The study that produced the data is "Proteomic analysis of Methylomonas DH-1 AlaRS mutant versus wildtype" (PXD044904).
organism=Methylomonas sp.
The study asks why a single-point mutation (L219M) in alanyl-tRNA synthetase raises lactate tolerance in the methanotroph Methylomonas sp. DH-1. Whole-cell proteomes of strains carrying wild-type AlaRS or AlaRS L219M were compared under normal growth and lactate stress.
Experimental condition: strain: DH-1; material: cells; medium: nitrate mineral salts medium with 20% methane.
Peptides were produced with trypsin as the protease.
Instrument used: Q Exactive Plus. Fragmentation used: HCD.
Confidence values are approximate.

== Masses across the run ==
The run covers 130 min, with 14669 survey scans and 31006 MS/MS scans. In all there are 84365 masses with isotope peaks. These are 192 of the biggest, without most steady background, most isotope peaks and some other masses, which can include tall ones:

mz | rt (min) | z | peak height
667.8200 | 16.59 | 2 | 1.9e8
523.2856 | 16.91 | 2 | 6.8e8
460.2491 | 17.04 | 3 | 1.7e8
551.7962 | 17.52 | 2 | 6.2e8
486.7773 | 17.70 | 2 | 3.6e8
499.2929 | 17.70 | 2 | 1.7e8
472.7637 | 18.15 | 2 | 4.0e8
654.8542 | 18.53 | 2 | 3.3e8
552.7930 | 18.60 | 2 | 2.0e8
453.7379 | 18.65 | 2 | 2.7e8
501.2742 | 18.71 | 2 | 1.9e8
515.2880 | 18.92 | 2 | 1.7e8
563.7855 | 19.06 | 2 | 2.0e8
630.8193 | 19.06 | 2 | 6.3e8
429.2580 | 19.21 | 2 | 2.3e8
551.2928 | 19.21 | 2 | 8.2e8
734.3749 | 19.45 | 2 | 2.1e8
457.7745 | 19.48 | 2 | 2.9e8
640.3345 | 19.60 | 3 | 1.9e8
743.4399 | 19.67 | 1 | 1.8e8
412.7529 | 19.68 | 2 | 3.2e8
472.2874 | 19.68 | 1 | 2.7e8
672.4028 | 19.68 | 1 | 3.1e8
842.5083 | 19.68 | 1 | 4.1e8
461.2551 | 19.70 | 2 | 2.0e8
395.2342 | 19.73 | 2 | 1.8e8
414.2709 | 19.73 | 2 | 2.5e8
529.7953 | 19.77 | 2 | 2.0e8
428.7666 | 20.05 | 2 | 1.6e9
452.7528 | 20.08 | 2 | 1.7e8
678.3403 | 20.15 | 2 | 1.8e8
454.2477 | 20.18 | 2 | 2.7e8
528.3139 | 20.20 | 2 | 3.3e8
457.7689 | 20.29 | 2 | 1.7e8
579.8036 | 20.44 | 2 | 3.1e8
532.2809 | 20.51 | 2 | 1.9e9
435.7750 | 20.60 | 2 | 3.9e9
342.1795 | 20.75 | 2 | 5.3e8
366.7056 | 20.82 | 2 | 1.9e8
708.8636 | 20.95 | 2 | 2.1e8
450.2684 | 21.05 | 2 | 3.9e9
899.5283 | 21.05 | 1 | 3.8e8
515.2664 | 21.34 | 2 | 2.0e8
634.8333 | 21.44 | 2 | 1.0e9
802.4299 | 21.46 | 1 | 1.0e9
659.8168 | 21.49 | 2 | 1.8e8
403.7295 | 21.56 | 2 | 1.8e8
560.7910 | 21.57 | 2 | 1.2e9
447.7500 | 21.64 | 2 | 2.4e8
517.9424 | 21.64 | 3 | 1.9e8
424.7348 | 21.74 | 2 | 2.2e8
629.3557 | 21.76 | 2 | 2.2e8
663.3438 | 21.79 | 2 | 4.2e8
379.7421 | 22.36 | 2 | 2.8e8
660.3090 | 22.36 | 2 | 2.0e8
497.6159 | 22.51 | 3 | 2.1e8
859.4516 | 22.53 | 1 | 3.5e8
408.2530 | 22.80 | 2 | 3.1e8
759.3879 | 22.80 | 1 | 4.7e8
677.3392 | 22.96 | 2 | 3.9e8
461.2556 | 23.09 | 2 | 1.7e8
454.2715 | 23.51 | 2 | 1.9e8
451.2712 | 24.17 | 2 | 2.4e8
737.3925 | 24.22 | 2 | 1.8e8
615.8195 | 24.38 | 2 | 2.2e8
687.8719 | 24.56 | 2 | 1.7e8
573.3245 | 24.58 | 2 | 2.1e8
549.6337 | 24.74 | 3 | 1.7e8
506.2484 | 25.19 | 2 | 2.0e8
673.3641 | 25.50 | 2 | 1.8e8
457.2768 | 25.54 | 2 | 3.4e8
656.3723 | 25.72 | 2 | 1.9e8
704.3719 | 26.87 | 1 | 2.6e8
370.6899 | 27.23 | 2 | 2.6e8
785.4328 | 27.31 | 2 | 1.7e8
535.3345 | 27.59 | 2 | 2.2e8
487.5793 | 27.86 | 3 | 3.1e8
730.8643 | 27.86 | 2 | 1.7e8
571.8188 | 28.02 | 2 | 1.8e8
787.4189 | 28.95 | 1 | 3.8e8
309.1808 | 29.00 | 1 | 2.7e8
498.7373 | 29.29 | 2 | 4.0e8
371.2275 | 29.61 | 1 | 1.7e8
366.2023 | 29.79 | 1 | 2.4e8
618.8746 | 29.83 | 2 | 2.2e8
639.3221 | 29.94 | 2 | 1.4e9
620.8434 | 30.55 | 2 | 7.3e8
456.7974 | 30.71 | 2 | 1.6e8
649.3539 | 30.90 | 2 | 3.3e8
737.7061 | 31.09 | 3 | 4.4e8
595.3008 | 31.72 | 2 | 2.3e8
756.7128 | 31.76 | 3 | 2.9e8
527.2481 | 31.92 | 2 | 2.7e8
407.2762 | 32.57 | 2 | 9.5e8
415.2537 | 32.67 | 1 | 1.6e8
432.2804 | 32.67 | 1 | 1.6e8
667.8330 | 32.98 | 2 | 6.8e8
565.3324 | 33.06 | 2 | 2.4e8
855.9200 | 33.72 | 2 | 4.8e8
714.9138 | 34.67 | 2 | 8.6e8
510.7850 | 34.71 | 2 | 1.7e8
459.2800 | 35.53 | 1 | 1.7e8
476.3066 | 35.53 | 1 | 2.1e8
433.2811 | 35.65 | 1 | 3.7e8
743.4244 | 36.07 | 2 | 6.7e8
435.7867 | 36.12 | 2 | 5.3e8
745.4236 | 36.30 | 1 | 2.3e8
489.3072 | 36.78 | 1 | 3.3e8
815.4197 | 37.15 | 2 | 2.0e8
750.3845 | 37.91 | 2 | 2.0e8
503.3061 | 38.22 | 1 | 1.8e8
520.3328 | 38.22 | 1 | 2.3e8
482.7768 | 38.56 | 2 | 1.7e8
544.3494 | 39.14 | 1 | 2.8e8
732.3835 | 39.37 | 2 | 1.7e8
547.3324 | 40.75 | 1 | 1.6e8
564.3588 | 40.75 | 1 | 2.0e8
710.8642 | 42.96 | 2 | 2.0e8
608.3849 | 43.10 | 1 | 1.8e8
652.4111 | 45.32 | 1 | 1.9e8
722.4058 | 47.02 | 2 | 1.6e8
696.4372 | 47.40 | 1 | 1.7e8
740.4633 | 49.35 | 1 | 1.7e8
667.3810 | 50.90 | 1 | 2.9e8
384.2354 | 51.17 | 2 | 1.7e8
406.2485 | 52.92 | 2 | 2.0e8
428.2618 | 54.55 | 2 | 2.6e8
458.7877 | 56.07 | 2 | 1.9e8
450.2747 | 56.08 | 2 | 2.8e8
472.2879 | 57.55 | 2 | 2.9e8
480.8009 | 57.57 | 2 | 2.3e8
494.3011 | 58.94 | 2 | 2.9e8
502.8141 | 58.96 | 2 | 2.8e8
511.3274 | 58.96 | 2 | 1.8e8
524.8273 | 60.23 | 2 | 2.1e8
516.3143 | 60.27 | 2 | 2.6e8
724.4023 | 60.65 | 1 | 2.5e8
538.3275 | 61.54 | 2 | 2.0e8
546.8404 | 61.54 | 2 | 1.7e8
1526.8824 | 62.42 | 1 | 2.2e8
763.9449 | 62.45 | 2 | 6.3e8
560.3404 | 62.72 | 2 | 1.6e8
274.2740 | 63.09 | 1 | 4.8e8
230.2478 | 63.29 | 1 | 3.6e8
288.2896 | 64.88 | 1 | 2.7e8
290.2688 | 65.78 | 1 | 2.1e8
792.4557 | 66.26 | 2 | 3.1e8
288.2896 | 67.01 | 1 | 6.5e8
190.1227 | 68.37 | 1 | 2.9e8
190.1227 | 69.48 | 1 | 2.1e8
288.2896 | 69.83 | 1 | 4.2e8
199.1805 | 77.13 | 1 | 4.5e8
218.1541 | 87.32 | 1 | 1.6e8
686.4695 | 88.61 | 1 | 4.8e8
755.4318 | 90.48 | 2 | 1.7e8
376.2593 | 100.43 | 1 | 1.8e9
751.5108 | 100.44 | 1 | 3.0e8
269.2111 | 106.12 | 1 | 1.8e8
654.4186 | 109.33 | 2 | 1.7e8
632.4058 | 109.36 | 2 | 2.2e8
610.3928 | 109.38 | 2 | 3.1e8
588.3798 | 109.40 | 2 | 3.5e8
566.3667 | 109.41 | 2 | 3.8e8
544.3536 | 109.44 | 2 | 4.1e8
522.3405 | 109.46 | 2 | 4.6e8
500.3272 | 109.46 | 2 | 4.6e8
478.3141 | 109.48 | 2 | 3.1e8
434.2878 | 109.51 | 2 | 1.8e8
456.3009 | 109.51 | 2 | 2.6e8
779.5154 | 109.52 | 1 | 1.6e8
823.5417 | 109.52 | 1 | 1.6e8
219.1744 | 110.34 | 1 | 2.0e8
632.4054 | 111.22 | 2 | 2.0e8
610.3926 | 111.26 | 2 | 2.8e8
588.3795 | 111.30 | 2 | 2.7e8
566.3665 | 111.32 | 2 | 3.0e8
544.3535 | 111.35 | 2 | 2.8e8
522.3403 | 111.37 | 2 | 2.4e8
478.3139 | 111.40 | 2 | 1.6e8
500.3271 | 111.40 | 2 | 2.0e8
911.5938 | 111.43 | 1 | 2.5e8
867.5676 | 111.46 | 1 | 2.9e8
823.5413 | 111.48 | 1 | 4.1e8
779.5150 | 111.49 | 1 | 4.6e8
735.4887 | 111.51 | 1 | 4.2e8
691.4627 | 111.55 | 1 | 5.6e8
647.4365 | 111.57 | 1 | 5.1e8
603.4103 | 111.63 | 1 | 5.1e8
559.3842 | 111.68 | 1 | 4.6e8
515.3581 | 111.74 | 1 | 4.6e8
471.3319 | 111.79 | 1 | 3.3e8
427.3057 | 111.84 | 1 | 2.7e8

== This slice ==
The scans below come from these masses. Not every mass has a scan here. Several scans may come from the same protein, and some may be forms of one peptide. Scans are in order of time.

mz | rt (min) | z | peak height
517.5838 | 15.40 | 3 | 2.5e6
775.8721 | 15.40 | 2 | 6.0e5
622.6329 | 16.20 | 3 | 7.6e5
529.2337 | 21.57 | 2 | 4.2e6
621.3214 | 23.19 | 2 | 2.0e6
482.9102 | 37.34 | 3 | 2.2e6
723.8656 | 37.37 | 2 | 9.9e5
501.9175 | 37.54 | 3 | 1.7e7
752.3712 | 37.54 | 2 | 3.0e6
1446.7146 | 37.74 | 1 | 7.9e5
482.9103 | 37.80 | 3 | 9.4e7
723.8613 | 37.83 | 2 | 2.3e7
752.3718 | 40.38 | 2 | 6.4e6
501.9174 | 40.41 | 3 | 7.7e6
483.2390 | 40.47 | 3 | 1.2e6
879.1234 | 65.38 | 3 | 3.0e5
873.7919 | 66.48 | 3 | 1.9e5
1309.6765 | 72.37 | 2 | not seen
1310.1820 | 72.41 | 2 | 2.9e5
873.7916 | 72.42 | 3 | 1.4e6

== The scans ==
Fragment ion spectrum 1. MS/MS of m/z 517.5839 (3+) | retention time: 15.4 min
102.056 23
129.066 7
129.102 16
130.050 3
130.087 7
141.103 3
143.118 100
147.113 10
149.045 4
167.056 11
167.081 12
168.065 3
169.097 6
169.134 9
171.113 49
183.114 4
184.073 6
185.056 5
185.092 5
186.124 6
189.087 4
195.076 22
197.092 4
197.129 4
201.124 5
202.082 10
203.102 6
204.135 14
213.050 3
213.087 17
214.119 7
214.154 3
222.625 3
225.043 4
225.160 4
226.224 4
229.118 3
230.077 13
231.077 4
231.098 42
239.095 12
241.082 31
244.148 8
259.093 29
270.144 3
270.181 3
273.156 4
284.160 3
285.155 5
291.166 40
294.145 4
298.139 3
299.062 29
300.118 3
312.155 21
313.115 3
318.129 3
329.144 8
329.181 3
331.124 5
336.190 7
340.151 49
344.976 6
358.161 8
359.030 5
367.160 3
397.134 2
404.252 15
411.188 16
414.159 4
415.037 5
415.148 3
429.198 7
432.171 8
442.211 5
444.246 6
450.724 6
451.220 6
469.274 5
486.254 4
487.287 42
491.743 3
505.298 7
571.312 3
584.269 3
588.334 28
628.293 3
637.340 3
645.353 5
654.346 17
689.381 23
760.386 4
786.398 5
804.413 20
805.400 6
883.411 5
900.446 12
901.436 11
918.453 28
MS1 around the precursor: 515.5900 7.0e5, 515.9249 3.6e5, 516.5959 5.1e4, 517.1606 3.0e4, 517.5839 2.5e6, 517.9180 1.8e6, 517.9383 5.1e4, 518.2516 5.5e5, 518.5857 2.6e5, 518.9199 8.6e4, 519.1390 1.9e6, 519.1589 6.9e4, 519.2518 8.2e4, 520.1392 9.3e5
Call: EEVPVNETM[Oxidation]TISGK via the M+1 peak (confidence 0.85) or EEVPVN[Deamidated]ETM[Oxidation]TISGK (confidence 0.10)
Protein: a variant or close relative of Methane monooxygenase/ammonia monooxygenase subunit B (A1356_09490, A0A291IPR5, Methylomonas koyamae)
Peak assignments for the leading candidate: 147.113 [y1], 204.135 [y2], 291.166 [y3], 404.252 [y4], 505.298 [y5], 259.093 [b2], 358.161 [b3], 129.102 [y1-H2O], 130.087 [y1-NH3], 186.124 [y2-H2O], 273.156 [y3-H2O], 487.287 [y5-H2O], 244.148 [y5-H2O^2+], 588.334 [y6-CH4SO], 689.381 [y7-CH4SO], 241.082 [b2-H2O], 340.151 [b3-H2O], 102.056 [a1], 231.098 [a2]

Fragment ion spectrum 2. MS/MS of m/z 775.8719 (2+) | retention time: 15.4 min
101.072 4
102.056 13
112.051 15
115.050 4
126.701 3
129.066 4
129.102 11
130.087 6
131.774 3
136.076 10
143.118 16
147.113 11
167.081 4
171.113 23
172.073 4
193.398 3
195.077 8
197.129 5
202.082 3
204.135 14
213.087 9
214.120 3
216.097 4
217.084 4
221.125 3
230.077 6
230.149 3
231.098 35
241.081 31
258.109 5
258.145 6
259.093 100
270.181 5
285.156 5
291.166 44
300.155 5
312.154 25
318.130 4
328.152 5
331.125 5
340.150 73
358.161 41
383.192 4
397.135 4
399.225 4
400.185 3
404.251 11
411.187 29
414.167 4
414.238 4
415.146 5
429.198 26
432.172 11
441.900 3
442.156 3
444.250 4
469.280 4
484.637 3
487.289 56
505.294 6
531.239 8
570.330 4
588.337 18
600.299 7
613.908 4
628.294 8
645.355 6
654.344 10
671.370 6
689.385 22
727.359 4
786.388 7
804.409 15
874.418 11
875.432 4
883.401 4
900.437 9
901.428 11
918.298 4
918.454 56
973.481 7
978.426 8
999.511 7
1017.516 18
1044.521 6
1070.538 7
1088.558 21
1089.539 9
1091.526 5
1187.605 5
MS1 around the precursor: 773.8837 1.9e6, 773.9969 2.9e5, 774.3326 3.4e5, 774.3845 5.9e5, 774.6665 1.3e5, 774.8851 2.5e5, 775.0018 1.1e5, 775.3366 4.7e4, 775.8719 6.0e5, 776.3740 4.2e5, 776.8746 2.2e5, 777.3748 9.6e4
Call: EEVPVNETM[Oxidation]TISGK via the M+1 peak (confidence 0.75) or EEVPVN[Deamidated]ETM[Oxidation]TISGK (confidence 0.15)
Protein: a variant or close relative of Methane monooxygenase/ammonia monooxygenase subunit B (A1356_09490, A0A291IPR5, Methylomonas koyamae)
Peak assignments for the leading candidate: 147.113 [y1], 204.135 [y2], 291.166 [y3], 404.251 [y4], 505.294 [y5], 259.093 [b2], 358.161 [b3], 129.102 [y1-H2O], 130.087 [y1-NH3], 487.289 [y5-H2O], 588.337 [y6-CH4SO], 689.385 [y7-CH4SO], 241.081 [b2-H2O], 340.150 [b3-H2O], 102.056 [a1], 231.098 [a2], 197.129 [internal VP], 214.120 [internal VN], 258.145 [internal ISG]

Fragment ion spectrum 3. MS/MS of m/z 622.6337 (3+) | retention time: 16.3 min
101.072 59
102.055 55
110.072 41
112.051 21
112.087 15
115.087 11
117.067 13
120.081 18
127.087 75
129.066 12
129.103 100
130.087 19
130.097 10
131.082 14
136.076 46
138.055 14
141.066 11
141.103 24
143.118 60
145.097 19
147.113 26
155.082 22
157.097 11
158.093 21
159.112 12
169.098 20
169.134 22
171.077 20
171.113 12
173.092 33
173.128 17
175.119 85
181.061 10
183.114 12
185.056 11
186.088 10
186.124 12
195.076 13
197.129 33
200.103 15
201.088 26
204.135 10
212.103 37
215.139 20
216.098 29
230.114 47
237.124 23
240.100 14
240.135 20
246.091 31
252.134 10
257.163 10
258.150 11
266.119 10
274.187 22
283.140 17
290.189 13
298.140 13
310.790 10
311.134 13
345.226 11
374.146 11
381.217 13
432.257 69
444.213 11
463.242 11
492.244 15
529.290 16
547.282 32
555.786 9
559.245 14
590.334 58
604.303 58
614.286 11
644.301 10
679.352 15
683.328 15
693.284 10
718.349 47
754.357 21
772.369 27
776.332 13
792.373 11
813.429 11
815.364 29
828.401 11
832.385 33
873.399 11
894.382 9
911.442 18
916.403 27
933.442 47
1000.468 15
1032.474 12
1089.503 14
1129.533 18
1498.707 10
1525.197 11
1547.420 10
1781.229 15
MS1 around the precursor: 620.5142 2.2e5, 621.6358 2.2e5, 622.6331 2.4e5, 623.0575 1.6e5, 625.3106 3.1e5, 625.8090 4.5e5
Call: [Carbamyl]-AMQMTLTITNNGDSAVR (confidence 0.85)
Protein: a variant or close relative of Methane monooxygenase/ammonia monooxygenase subunit B (A1356_09490, A0A291IPR5, Methylomonas koyamae)
Peak assignments: 175.119 [y1], 274.187 [y2], 345.226 [y3], 432.257 [y4], 547.282 [y5], 604.303 [y6], 718.349 [y7], 832.385 [y8], 246.091 [b2], 374.146 [b3], 933.442 [b8], 158.093 [y1-NH3], 257.163 [y2-NH3], 815.364 [y8-NH3], 916.403 [y9-NH3], 101.072 [immonium Q], 112.087 [immonium R-NH3]

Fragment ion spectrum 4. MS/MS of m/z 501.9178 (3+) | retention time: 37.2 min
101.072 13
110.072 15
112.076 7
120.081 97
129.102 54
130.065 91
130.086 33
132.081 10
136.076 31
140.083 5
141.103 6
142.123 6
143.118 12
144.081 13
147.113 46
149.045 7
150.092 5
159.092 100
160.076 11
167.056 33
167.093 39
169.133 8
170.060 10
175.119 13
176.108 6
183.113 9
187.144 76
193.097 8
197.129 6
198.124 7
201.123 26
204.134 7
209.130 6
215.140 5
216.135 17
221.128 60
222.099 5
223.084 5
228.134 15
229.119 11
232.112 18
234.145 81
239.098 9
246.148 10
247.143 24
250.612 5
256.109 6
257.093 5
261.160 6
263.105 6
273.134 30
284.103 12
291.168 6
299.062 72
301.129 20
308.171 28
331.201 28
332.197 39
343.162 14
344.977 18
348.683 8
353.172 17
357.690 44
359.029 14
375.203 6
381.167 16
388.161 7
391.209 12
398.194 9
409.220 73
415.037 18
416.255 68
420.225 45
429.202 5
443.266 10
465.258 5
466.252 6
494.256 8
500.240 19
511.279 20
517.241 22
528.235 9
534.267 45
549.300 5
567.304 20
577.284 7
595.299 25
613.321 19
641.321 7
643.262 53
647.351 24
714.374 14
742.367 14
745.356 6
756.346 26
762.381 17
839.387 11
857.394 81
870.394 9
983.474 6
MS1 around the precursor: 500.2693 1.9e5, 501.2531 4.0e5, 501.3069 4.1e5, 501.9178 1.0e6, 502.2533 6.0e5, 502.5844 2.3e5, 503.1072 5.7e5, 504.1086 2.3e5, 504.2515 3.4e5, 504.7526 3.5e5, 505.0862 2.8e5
Call: TIH[Carbamidomethyl]WFDLNWSK (confidence 0.80) or [Carbamidomethyl]-TIHWFDLNWSK (confidence 0.10)
Protein: Methane monooxygenase/ammonia monooxygenase subunit B (A1356_09490, A0A291IPR5, Methylomonas koyamae)
Peak assignments for the leading candidate: 147.113 [y1], 234.145 [y2], 420.225 [y3], 534.267 [y4], 647.351 [y5], 762.381 [y6], 215.140 [b2], 409.220 [b3], 595.299 [b4], 742.367 [b5], 857.394 [b6], 429.202 [b6^2+], 129.102 [y1-H2O], 130.086 [y1-NH3], 216.135 [y2-H2O], 517.241 [y4-NH3], 745.356 [y6-NH3], 197.129 [b2-H2O], 391.209 [b3-H2O], 577.284 [b4-H2O], 839.387 [b6-H2O], 187.144 [a2], 567.304 [a4], 714.374 [a5], 343.162 [internal DLN], 388.161 [internal NWS], 528.235 [internal H[Carbamidomethyl]WF], 641.321 [internal IH[Carbamidomethyl]WF], 643.262 [internal H[Carbamidomethyl]WFD], 110.072 [immonium H], 120.081 [immonium F], 159.092 [immonium W]

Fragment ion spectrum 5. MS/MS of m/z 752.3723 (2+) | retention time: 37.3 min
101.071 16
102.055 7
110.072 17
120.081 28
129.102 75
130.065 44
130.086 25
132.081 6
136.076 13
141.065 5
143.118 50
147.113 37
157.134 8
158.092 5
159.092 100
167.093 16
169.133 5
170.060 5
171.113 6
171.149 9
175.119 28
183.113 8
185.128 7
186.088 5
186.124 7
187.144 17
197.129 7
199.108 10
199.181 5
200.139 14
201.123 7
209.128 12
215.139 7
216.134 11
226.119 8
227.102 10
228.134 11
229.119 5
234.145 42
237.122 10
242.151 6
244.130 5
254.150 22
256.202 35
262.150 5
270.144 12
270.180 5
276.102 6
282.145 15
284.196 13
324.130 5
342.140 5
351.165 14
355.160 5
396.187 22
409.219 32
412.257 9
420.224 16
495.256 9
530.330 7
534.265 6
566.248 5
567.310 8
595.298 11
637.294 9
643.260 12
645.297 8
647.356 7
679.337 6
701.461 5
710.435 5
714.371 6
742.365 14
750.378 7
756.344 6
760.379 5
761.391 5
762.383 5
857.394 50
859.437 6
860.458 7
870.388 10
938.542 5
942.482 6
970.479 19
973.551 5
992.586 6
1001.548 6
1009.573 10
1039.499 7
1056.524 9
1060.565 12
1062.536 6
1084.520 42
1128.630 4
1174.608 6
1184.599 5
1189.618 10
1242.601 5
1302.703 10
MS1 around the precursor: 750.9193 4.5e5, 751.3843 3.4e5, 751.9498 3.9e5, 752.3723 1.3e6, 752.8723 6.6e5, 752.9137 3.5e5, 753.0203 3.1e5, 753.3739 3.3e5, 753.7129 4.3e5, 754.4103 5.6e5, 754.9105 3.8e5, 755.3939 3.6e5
Call: TIH[Carbamidomethyl]WFDLNWSK (confidence 0.70) or [Carbamidomethyl]-TIHWFDLNWSK (confidence 0.20)
Protein: Methane monooxygenase/ammonia monooxygenase subunit B (A1356_09490, A0A291IPR5, Methylomonas koyamae)
Peak assignments for the leading candidate: 147.113 [y1], 234.145 [y2], 420.224 [y3], 534.265 [y4], 647.356 [y5], 762.383 [y6], 215.139 [b2], 409.219 [b3], 595.298 [b4], 742.365 [b5], 857.394 [b6], 970.479 [b7], 1084.520 [b8], 129.102 [y1-H2O], 130.086 [y1-NH3], 216.134 [y2-H2O], 197.129 [b2-H2O], 187.144 [a2], 714.371 [a5], 942.482 [a7], 1056.524 [a8], 643.260 [internal H[Carbamidomethyl]WFD], 110.072 [immonium H], 120.081 [immonium F], 159.092 [immonium W]

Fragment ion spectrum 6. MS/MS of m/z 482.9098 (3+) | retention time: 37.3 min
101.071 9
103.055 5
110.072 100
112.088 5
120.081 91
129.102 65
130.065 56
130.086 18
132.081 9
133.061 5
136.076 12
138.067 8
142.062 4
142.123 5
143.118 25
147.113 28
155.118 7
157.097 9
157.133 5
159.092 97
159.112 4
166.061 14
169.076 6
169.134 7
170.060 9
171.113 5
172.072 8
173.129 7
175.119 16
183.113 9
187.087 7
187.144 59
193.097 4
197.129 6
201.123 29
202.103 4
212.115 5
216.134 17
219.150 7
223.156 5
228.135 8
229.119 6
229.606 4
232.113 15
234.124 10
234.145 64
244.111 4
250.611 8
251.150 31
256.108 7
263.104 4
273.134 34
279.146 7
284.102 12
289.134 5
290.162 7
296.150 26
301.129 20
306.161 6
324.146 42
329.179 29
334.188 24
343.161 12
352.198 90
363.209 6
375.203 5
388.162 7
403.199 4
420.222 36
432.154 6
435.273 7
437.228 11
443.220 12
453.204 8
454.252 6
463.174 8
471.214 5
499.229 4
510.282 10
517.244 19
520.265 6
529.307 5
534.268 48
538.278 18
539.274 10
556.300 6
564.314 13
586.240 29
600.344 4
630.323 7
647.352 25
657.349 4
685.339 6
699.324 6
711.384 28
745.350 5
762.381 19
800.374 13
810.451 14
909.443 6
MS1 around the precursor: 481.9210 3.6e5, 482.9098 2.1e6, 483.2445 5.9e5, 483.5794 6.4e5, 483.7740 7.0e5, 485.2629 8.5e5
Call: TIHWFDLNWSK (confidence 0.99)
Protein: Methane monooxygenase/ammonia monooxygenase subunit B (A1356_09490, A0A291IPR5, Methylomonas koyamae)
Peak assignments: 147.113 [y1], 234.145 [y2], 420.222 [y3], 534.268 [y4], 647.352 [y5], 762.381 [y6], 909.443 [y7], 352.198 [b3], 538.278 [b4], 685.339 [b5], 800.374 [b6], 129.102 [y1-H2O], 130.086 [y1-NH3], 216.134 [y2-H2O], 403.199 [y3-NH3], 202.103 [y3-NH3^2+], 517.244 [y4-NH3], 630.323 [y5-NH3], 745.350 [y6-NH3], 197.129 [b2-H2O], 334.188 [b3-H2O], 520.265 [b4-H2O], 187.144 [a2], 510.282 [a4], 657.349 [a5], 201.123 [internal DL-CO], 223.156 [internal IH-CO], 228.135 [internal LN], 229.119 [internal DL], 251.150 [internal IH], 263.104 [internal FD], 273.134 [internal NW-CO], 296.150 [internal HW-CO], 301.129 [internal NW], 324.146 [internal HW], 343.161 [internal DLN], 388.162 [internal NWS], 437.228 [internal IHW], 471.214 [internal HWF], 586.240 [internal HWFD], 110.072 [immonium H], 120.081 [immonium F], 159.092 [immonium W]
Probable co-eluting peptide: GVVFEFLR, charge 2, m/z 483.77; its peaks: 157.097 [b2], 175.119 [y1], 435.273 [y3], 564.314 [y4], 711.384 [y5], 810.451 [y6]

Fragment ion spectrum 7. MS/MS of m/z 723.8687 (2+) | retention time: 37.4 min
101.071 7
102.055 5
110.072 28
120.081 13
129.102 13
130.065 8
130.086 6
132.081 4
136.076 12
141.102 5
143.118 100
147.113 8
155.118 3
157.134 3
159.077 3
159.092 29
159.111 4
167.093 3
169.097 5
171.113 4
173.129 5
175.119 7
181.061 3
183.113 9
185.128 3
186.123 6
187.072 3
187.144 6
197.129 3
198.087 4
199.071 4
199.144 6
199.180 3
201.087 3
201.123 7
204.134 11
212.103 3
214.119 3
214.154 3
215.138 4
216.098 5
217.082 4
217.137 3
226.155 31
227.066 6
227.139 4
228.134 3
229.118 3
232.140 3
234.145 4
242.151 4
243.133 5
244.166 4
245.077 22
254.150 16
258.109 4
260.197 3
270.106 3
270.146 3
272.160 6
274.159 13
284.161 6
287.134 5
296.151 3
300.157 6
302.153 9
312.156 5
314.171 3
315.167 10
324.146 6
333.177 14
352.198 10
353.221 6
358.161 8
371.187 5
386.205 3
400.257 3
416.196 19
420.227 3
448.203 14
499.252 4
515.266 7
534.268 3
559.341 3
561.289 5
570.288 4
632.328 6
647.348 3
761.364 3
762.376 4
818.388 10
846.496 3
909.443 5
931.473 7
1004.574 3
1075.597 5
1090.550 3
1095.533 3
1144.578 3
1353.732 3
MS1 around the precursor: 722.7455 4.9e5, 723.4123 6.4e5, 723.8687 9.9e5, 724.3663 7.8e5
The same neutral mass as scan 6, at another charge and at about the same time. Shared peaks include that scan's b3, y1, y2, y3, y4, y5, y6 and y7.
Call: TIHWFDLNWSK (confidence 0.90)
Protein: Methane monooxygenase/ammonia monooxygenase subunit B (A1356_09490, A0A291IPR5, Methylomonas koyamae)
Peak assignments: 147.113 [y1], 234.145 [y2], 420.227 [y3], 534.268 [y4], 647.348 [y5], 762.376 [y6], 909.443 [y7], 1095.533 [y8], 215.138 [b2], 352.198 [b3], 129.102 [y1-H2O], 130.086 [y1-NH3], 197.129 [b2-H2O], 187.144 [a2], 110.072 [immonium H], 120.081 [immonium F], 159.092 [immonium W]

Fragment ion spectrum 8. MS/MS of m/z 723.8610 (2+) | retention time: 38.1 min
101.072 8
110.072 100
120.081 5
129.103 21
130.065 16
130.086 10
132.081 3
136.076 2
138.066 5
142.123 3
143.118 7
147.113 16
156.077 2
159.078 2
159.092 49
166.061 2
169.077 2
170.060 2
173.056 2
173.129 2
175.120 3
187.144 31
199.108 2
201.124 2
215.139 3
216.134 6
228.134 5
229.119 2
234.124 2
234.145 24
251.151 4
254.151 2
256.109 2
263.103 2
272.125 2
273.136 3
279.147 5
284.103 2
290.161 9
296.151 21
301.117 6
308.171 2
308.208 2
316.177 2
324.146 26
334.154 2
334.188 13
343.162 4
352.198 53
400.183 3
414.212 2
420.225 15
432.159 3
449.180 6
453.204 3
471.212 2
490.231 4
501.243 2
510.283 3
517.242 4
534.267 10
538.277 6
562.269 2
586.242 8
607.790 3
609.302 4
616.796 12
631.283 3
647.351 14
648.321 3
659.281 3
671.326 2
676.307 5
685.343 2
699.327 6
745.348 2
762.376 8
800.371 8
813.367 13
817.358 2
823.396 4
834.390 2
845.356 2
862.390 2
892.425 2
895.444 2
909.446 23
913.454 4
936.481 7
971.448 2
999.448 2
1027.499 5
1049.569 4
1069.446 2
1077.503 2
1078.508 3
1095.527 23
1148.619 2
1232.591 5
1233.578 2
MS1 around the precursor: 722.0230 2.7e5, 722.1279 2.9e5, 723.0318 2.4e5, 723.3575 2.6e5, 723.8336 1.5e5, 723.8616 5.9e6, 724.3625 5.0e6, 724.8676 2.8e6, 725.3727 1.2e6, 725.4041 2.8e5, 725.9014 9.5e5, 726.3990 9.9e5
The same neutral mass as scan 6, in a different charge state. The peaks in common include that scan's b6, y1, y2, y3, y4, y5, y6 and y7.
Call: TIHWFDLNWSK (confidence 0.99)
Protein: Methane monooxygenase/ammonia monooxygenase subunit B (A1356_09490, A0A291IPR5, Methylomonas koyamae)
Peak assignments: 147.113 [y1], 234.145 [y2], 420.225 [y3], 534.267 [y4], 647.351 [y5], 762.376 [y6], 909.446 [y7], 1095.527 [y8], 1232.591 [y9], 616.796 [y9^2+], 215.139 [b2], 352.198 [b3], 538.277 [b4], 685.343 [b5], 800.371 [b6], 913.454 [b7], 1027.499 [b8], 129.103 [y1-H2O], 130.086 [y1-NH3], 216.134 [y2-H2O], 517.242 [y4-NH3], 745.348 [y6-NH3], 892.425 [y7-NH3], 1078.508 [y8-NH3], 607.790 [y9-H2O^2+], 334.188 [b3-H2O], 895.444 [b7-H2O], 187.144 [a2], 510.283 [a4], 201.124 [internal DL-CO], 228.134 [internal LN], 229.119 [internal DL], 251.151 [internal IH], 263.103 [internal FD], 296.151 [internal HW-CO], 324.146 [internal HW], 334.154 [internal WF], 343.162 [internal DLN], 414.212 [internal LNW], 449.180 [internal WFD], 471.212 [internal HWF], 490.231 [internal FDLN], 501.243 [internal LNWS], 562.269 [internal WFDL], 586.242 [internal HWFD], 110.072 [immonium H], 120.081 [immonium F], 159.092 [immonium W]

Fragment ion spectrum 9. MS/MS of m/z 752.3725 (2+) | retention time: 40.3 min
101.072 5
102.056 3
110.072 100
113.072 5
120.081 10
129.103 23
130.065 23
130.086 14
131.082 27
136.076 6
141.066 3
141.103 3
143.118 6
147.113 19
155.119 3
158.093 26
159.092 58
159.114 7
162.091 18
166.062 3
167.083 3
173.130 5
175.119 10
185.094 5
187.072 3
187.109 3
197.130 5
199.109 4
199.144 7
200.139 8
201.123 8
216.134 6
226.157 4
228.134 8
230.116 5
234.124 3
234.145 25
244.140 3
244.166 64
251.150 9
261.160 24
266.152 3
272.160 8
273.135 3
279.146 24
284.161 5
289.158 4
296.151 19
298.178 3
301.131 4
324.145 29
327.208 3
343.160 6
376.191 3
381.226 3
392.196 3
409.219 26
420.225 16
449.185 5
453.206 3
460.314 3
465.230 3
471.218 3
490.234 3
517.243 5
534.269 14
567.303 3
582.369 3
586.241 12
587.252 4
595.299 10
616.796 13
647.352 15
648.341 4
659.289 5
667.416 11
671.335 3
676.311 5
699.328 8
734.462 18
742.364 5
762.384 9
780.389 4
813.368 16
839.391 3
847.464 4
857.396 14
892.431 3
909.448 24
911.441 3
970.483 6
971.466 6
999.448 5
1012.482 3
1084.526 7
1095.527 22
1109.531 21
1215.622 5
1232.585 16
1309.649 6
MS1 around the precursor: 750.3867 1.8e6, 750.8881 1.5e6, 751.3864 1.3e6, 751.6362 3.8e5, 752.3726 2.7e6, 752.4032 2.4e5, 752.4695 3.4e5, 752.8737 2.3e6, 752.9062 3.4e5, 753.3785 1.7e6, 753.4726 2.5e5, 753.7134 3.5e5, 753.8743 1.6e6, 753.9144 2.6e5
Compared with scan 7, the neutral mass is about 57.01 Da heavier. Recurring here: that scan's y1, y2, y3, y4, y5, y6, y7 and y8.
Call: [Carbamidomethyl]-TIHWFDLNWSK (confidence 0.70)
Protein: Methane monooxygenase/ammonia monooxygenase subunit B (A1356_09490, A0A291IPR5, Methylomonas koyamae), if the peptide is right
Peak assignments: 147.113 [y1], 234.145 [y2], 420.225 [y3], 534.269 [y4], 647.352 [y5], 762.384 [y6], 909.448 [y7], 1095.527 [y8], 1232.585 [y9], 616.796 [y9^2+], 272.160 [b2], 409.219 [b3], 595.299 [b4], 742.364 [b5], 857.396 [b6], 970.483 [b7], 1084.526 [b8], 129.103 [y1-H2O], 130.086 [y1-NH3], 216.134 [y2-H2O], 517.243 [y4-NH3], 839.391 [b6-H2O], 131.082 [a1], 244.166 [a2], 381.226 [a3], 567.303 [a4], 200.139 [internal LN-CO], 228.134 [internal LN], 251.150 [internal IH], 273.135 [internal NW-CO], 296.151 [internal HW-CO], 301.131 [internal NW], 324.145 [internal HW], 343.160 [internal DLN], 449.185 [internal WFD], 471.218 [internal HWF], 586.241 [internal HWFD], 110.072 [immonium H], 120.081 [immonium F], 159.092 [immonium W]

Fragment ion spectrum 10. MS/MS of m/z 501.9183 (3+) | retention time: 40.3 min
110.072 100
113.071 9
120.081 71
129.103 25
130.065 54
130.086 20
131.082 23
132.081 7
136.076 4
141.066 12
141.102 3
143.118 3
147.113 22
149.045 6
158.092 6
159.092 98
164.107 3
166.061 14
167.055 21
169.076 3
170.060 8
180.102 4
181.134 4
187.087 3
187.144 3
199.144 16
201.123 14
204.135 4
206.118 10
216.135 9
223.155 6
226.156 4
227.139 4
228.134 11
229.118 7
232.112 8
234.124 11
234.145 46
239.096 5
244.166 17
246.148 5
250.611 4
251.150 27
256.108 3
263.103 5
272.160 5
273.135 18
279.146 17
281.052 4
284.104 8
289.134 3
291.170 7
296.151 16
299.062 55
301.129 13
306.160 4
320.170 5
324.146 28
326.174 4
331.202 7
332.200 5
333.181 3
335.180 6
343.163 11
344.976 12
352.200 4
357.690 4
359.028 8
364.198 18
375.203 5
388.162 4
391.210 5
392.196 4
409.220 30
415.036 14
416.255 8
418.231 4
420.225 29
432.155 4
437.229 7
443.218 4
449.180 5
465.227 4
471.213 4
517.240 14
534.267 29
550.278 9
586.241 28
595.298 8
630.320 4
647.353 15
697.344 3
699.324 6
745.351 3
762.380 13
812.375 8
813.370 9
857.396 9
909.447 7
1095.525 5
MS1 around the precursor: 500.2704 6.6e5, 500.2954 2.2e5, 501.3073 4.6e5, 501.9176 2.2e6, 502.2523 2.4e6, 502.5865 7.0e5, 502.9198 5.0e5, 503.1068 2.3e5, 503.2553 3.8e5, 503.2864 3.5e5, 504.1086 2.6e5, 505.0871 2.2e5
Against scan 7, the neutral mass is about 57.01 Da heavier. Recurring here: scan 7's y1, y2, y3, y4, y5, y6, y7 and y8.
Call: [Carbamidomethyl]-TIHWFDLNWSK (confidence 0.70)
Protein: Methane monooxygenase/ammonia monooxygenase subunit B (A1356_09490, A0A291IPR5, Methylomonas koyamae), if the peptide is right
Peak assignments: 147.113 [y1], 234.145 [y2], 420.225 [y3], 534.267 [y4], 647.353 [y5], 762.380 [y6], 909.447 [y7], 1095.525 [y8], 272.160 [b2], 409.220 [b3], 595.298 [b4], 857.396 [b6], 129.103 [y1-H2O], 130.086 [y1-NH3], 216.135 [y2-H2O], 517.240 [y4-NH3], 630.320 [y5-NH3], 745.351 [y6-NH3], 391.210 [b3-H2O], 131.082 [a1], 244.166 [a2], 201.123 [internal DL-CO], 223.155 [internal IH-CO], 228.134 [internal LN], 229.118 [internal DL], 251.150 [internal IH], 263.103 [internal FD], 273.135 [internal NW-CO], 296.151 [internal HW-CO], 301.129 [internal NW], 324.146 [internal HW], 343.163 [internal DLN], 388.162 [internal NWS], 437.229 [internal IHW], 449.180 [internal WFD], 471.213 [internal HWF], 586.241 [internal HWFD], 110.072 [immonium H], 120.081 [immonium F], 159.092 [immonium W]

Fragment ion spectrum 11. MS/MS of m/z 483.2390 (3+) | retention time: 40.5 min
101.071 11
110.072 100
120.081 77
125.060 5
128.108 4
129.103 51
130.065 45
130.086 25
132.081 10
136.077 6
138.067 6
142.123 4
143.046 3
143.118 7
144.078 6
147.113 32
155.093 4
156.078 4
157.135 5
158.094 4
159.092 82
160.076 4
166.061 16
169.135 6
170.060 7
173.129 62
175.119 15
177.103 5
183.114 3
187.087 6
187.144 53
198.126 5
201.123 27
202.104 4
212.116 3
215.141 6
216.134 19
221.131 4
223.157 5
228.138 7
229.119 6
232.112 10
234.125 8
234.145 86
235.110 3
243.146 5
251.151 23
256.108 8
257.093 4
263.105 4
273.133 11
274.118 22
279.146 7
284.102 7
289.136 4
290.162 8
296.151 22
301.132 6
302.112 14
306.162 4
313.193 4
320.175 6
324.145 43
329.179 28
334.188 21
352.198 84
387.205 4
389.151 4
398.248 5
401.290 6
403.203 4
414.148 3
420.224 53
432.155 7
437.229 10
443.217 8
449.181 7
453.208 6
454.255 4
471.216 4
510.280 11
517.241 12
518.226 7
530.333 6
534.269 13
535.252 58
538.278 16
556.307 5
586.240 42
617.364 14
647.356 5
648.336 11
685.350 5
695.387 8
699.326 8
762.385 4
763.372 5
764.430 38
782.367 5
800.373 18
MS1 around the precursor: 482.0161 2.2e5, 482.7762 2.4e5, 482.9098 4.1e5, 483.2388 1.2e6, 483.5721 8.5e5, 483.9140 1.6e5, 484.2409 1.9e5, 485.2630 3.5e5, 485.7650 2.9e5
Relative to scan 7, the neutral mass is about 0.97 Da heavier. The peaks in common include that scan's b2, b3, y1, y2 and y3. Shifted by that mass: scan 7's y4 to 535.252, y5 to 648.336.
Call: TIHWFDLN[Deamidated]WSK (confidence 0.98)
Protein: Methane monooxygenase/ammonia monooxygenase subunit B (A1356_09490, A0A291IPR5, Methylomonas koyamae)
Peak assignments: 147.113 [y1], 234.145 [y2], 420.224 [y3], 535.252 [y4], 648.336 [y5], 215.141 [b2], 352.198 [b3], 538.278 [b4], 685.350 [b5], 800.373 [b6], 129.103 [y1-H2O], 130.086 [y1-NH3], 216.134 [y2-H2O], 403.203 [y3-NH3], 202.104 [y3-NH3^2+], 517.241 [y4-H2O], 518.226 [y4-NH3], 334.188 [b3-H2O], 782.367 [b6-H2O], 187.144 [a2], 510.280 [a4], 201.123 [internal DL-CO], 223.157 [internal IH-CO], 229.119 [internal DL], 235.110 [internal FD-CO], 251.151 [internal IH], 256.108 [internal WS-H2O], 263.105 [internal FD], 274.118 [internal WS], 296.151 [internal HW-CO], 302.112 [internal N[Deamidated]W], 324.145 [internal HW], 437.229 [internal IHW], 449.181 [internal WFD], 471.216 [internal HWF], 586.240 [internal HWFD], 110.072 [immonium H], 120.081 [immonium F], 159.092 [immonium W]

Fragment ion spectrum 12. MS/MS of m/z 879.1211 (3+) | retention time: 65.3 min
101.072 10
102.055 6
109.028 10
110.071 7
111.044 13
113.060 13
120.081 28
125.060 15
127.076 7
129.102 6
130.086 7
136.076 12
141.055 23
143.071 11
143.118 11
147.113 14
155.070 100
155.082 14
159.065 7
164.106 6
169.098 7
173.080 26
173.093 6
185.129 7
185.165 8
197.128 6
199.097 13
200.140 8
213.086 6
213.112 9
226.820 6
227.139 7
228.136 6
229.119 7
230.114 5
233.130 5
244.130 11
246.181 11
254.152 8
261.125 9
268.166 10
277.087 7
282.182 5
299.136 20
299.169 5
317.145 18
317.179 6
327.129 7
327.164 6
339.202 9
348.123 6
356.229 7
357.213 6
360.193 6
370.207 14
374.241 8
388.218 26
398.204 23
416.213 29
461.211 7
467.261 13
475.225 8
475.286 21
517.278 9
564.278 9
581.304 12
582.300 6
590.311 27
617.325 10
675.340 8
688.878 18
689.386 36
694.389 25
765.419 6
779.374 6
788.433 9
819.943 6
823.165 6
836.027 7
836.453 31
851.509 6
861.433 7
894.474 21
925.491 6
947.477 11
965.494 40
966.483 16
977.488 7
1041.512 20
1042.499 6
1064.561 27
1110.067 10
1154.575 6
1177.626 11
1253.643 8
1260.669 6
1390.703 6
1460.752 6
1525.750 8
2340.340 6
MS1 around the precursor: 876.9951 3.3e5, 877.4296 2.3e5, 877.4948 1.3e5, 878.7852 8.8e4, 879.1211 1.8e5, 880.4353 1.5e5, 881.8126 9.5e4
Call: ATSGVPGLAQNIAEM[Oxidation]LVEFVDTQVK via the M+2 peak (confidence 0.50) or ATSGVPGLAQN[Deamidated]IAEM[Oxidation]LVEFVDTQVK via the M+1 peak (confidence 0.35) or ATSGVPGLAQ[Deamidated]NIAEM[Oxidation]LVEFVDTQVK via the M+1 peak (confidence 0.10)
Protein: ATP synthase subunit a (atpB, A0A177NIV6, Methylomonas koyamae)
Peak assignments for the leading candidate: 147.113 [y1], 246.181 [y2], 374.241 [y3], 475.286 [y4], 590.311 [y5], 689.386 [y6], 836.453 [y7], 965.494 [y8], 1064.561 [y9], 1177.626 [y10], 173.093 [b2], 317.145 [b4], 416.213 [b5], 129.102 [y1-H2O], 130.086 [y1-NH3], 356.229 [y3-H2O], 357.213 [y3-NH3], 947.477 [y8-H2O], 155.082 [b2-H2O], 299.136 [b4-H2O], 398.204 [b5-H2O], 388.218 [a5], 244.130 [internal SGV], 254.152 [internal GVP], 268.166 [internal PGL], 299.169 [internal NIA], 339.202 [internal PGLA], 348.123 [internal AEM[Oxidation]], 360.193 [internal M[Oxidation]LV], 370.207 [internal GLAQ], 467.261 [internal PGLAQ], 581.304 [internal PGLAQN], 101.072 [immonium Q], 102.055 [immonium E], 120.081 [immonium F]

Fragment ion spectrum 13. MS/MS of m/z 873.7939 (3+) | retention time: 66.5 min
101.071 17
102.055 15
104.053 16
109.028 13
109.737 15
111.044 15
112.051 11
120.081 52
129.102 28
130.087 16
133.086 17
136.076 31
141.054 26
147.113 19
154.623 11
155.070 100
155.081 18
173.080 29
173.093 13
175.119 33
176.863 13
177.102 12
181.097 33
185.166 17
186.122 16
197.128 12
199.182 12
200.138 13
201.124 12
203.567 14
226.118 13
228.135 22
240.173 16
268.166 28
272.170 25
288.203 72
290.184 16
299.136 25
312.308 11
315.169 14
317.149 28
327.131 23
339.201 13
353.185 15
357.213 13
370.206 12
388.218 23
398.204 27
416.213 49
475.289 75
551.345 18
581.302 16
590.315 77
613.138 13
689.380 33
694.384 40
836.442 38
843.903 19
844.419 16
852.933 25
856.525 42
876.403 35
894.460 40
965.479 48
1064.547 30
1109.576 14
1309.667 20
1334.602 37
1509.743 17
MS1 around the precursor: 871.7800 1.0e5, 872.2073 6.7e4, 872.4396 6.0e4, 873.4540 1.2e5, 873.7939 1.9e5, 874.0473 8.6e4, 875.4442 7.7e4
Call: ATSGVPGLAQNIAEMLVEFVDTQVK via the M+2 peak (confidence 0.99)
Protein: ATP synthase subunit a (atpB, A0A177NIV6, Methylomonas koyamae)
Peak assignments: 147.113 [y1], 475.289 [y4], 590.315 [y5], 689.380 [y6], 836.442 [y7], 965.479 [y8], 1064.547 [y9], 173.093 [b2], 317.149 [b4], 416.213 [b5], 1109.576 [b12], 1309.667 [b14], 129.102 [y1-H2O], 130.087 [y1-NH3], 357.213 [y3-NH3], 155.081 [b2-H2O], 299.136 [b4-H2O], 398.204 [b5-H2O], 388.218 [a5], 268.166 [internal PGL], 339.201 [internal PGLA], 370.206 [internal GLAQ], 581.302 [internal PGLAQN], 101.071 [immonium Q], 102.055 [immonium E], 104.053 [immonium M], 120.081 [immonium F]

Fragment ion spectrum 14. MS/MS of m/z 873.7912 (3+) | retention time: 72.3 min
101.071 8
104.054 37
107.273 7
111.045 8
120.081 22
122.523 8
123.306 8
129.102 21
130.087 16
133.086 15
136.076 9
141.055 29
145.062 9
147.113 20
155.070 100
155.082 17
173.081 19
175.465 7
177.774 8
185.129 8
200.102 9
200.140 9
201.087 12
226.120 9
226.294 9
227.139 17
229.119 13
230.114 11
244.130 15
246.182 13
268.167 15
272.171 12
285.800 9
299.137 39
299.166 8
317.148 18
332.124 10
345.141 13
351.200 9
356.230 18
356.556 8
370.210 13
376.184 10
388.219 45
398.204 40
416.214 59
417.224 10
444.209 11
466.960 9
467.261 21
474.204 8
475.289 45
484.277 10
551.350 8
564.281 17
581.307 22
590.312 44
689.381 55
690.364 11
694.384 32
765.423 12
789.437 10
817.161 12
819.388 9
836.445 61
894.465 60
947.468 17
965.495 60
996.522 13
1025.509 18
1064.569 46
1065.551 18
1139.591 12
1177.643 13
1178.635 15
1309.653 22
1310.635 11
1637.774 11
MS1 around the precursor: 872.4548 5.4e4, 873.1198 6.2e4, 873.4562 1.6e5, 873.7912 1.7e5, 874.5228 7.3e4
Call: ATSGVPGLAQNIAEMLVEFVDTQVK via the M+2 peak (confidence 0.99)
Protein: ATP synthase subunit a (atpB, A0A177NIV6, Methylomonas koyamae)
Peak assignments: 147.113 [y1], 246.182 [y2], 475.289 [y4], 590.312 [y5], 689.381 [y6], 836.445 [y7], 965.495 [y8], 1064.569 [y9], 1177.643 [y10], 317.148 [b4], 416.214 [b5], 996.522 [b11], 1309.653 [b14], 129.102 [y1-H2O], 130.087 [y1-NH3], 356.230 [y3-H2O], 947.468 [y8-H2O], 155.082 [b2-H2O], 299.137 [b4-H2O], 398.204 [b5-H2O], 388.219 [a5], 145.062 [internal SG], 185.129 [internal LA], 200.102 [internal AQ], 201.087 [internal AE], 226.120 [internal SGV-H2O], 229.119 [internal VE], 230.114 [internal TQ], 244.130 [internal SGV], 268.167 [internal PGL], 345.141 [internal DTQ], 370.210 [internal GLAQ], 376.184 [internal VEF], 444.209 [internal VDTQ], 467.261 [internal PGLAQ], 581.307 [internal PGLAQN], 101.071 [immonium Q], 104.054 [immonium M], 120.081 [immonium F]

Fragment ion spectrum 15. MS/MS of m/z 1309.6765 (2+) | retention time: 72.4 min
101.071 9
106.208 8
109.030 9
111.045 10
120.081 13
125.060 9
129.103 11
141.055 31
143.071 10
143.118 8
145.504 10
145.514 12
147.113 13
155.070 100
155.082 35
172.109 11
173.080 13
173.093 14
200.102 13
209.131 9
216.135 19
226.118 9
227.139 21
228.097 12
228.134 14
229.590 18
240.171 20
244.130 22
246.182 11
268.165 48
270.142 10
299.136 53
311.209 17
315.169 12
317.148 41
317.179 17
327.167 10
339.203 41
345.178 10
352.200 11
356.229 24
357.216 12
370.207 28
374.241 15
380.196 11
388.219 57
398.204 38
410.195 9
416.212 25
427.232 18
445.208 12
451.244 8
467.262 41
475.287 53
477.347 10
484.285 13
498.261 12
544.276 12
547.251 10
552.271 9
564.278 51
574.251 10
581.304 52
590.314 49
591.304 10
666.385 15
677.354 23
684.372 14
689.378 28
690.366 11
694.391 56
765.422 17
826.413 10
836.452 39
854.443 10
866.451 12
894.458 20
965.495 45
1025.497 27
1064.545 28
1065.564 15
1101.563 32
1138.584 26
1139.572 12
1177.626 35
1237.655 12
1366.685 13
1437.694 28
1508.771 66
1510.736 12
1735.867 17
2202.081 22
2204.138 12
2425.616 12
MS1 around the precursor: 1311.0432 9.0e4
Call: ATSGVPGLAQNIAEMLVEFVDTQVK via the M+1 peak (confidence 0.85) or ATSGVPGLAQ[Deamidated]NIAEMLVEFVDTQVK (confidence 0.10)
Protein: ATP synthase subunit a (atpB, A0A177NIV6, Methylomonas koyamae)
Peak assignments for the leading candidate: 147.113 [y1], 246.182 [y2], 374.241 [y3], 475.287 [y4], 590.314 [y5], 689.378 [y6], 836.452 [y7], 965.495 [y8], 1064.545 [y9], 1177.626 [y10], 1508.771 [y13], 1735.867 [y15], 1101.563 [y20^2+], 173.093 [b2], 317.148 [b4], 416.212 [b5], 129.103 [y1-H2O], 356.229 [y3-H2O], 357.216 [y3-NH3], 155.082 [b2-H2O], 299.136 [b4-H2O], 398.204 [b5-H2O], 552.271 [b7-H2O], 388.219 [a5], 226.118 [internal SGV-H2O], 244.130 [internal SGV], 268.165 [internal PGL], 339.203 [internal PGLA], 345.178 [internal TSGV], 370.207 [internal GLAQ], 427.232 [internal LAQN], 445.208 [internal IAEM], 467.262 [internal PGLAQ], 581.304 [internal PGLAQN], 101.071 [immonium Q], 120.081 [immonium F]

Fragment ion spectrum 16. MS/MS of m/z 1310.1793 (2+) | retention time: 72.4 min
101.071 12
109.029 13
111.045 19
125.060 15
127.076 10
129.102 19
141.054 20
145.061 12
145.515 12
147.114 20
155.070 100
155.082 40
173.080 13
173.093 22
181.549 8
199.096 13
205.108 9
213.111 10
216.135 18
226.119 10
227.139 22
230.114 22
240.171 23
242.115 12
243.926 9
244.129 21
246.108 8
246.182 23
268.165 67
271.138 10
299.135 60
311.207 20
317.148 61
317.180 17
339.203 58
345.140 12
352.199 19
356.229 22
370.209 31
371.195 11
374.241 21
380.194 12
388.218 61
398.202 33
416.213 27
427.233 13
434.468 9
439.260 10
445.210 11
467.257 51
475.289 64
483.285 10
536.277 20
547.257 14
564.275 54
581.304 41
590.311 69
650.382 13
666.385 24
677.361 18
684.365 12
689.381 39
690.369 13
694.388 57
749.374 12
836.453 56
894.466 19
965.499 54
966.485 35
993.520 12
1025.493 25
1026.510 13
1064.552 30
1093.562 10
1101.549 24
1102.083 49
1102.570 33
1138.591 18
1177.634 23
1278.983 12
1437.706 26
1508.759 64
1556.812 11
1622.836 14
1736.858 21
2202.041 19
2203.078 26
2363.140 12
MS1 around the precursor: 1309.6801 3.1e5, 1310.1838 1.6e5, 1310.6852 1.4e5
Call: ATSGVPGLAQN[Deamidated]IAEMLVEFVDTQVK via the M+1 peak (confidence 0.70) or ATSGVPGLAQ[Deamidated]NIAEMLVEFVDTQVK via the M+1 peak (confidence 0.15)
Protein: ATP synthase subunit a (atpB, A0A177NIV6, Methylomonas koyamae)
Peak assignments for the leading candidate: 147.114 [y1], 246.182 [y2], 374.241 [y3], 475.289 [y4], 590.311 [y5], 689.381 [y6], 836.453 [y7], 965.499 [y8], 1064.552 [y9], 1177.634 [y10], 1437.706 [y12], 1508.759 [y13], 1736.858 [y15], 1102.083 [y20^2+], 173.093 [b2], 317.148 [b4], 416.213 [b5], 129.102 [y1-H2O], 356.229 [y3-H2O], 155.082 [b2-H2O], 242.115 [b3-H2O], 299.135 [b4-H2O], 398.202 [b5-H2O], 1093.562 [b12-NH3], 388.218 [a5], 226.119 [internal SGV-H2O], 244.129 [internal SGV], 246.108 [internal TSG], 268.165 [internal PGL], 339.203 [internal PGLA], 345.140 [internal DTQ], 370.209 [internal GLAQ], 445.210 [internal IAEM], 101.071 [immonium Q]

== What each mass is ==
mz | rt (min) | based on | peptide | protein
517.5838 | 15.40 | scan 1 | EEVPVNETM[Oxidation]TISGK via the M+1 peak | a variant or close relative of Methane monooxygenase/ammonia monooxygenase subunit B (A0A291IPR5)
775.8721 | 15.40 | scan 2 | EEVPVNETM[Oxidation]TISGK via the M+1 peak (uncertain) | a variant or close relative of Methane monooxygenase/ammonia monooxygenase subunit B (A0A291IPR5)
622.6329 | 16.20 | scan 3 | [Carbamyl]-AMQMTLTITNNGDSAVR | a variant or close relative of Methane monooxygenase/ammonia monooxygenase subunit B (A0A291IPR5)
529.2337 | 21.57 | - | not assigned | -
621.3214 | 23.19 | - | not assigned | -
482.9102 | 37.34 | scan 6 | TIHWFDLNWSK | Methane monooxygenase/ammonia monooxygenase subunit B (A0A291IPR5)
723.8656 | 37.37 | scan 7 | TIHWFDLNWSK | Methane monooxygenase/ammonia monooxygenase subunit B (A0A291IPR5)
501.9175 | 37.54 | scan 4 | TIH[Carbamidomethyl]WFDLNWSK (site uncertain) | Methane monooxygenase/ammonia monooxygenase subunit B (A0A291IPR5)
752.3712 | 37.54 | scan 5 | TIH[Carbamidomethyl]WFDLNWSK (site uncertain) | Methane monooxygenase/ammonia monooxygenase subunit B (A0A291IPR5)
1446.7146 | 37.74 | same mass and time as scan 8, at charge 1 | TIHWFDLNWSK | Methane monooxygenase/ammonia monooxygenase subunit B (A0A291IPR5)
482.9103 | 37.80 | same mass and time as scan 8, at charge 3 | TIHWFDLNWSK | Methane monooxygenase/ammonia monooxygenase subunit B (A0A291IPR5)
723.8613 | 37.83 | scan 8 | TIHWFDLNWSK | Methane monooxygenase/ammonia monooxygenase subunit B (A0A291IPR5)
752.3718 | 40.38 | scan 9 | [Carbamidomethyl]-TIHWFDLNWSK (uncertain) | Methane monooxygenase/ammonia monooxygenase subunit B (A0A291IPR5), if the peptide is right
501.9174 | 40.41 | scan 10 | [Carbamidomethyl]-TIHWFDLNWSK (uncertain) | Methane monooxygenase/ammonia monooxygenase subunit B (A0A291IPR5), if the peptide is right
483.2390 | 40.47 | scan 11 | TIHWFDLN[Deamidated]WSK | Methane monooxygenase/ammonia monooxygenase subunit B (A0A291IPR5)
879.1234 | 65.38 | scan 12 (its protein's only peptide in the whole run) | ATSGVPGLAQNIAEM[Oxidation]LVEFVDTQVK via the M+2 peak (uncertain) | atpB (rests on one peptide)
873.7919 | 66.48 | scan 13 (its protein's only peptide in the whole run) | ATSGVPGLAQNIAEMLVEFVDTQVK via the M+2 peak | atpB (rests on one peptide)
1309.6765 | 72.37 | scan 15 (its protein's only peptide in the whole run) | ATSGVPGLAQNIAEMLVEFVDTQVK via the M+1 peak | atpB (rests on one peptide)
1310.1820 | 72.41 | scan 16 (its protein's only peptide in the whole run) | ATSGVPGLAQN[Deamidated]IAEMLVEFVDTQVK via the M+1 peak (uncertain) | atpB (rests on one peptide)
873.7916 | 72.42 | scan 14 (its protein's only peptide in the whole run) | ATSGVPGLAQNIAEMLVEFVDTQVK via the M+2 peak | atpB (rests on one peptide)

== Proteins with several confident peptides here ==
- Scans 1, 2, 3, 4, 5, 6, 7, 8 and 11: 3 peptides of Methane monooxygenase/ammonia monooxygenase subunit B (A1356_09490, A0A291IPR5, Methylomonas koyamae) or of its close relatives. Scans 9 and 10 may belong here too.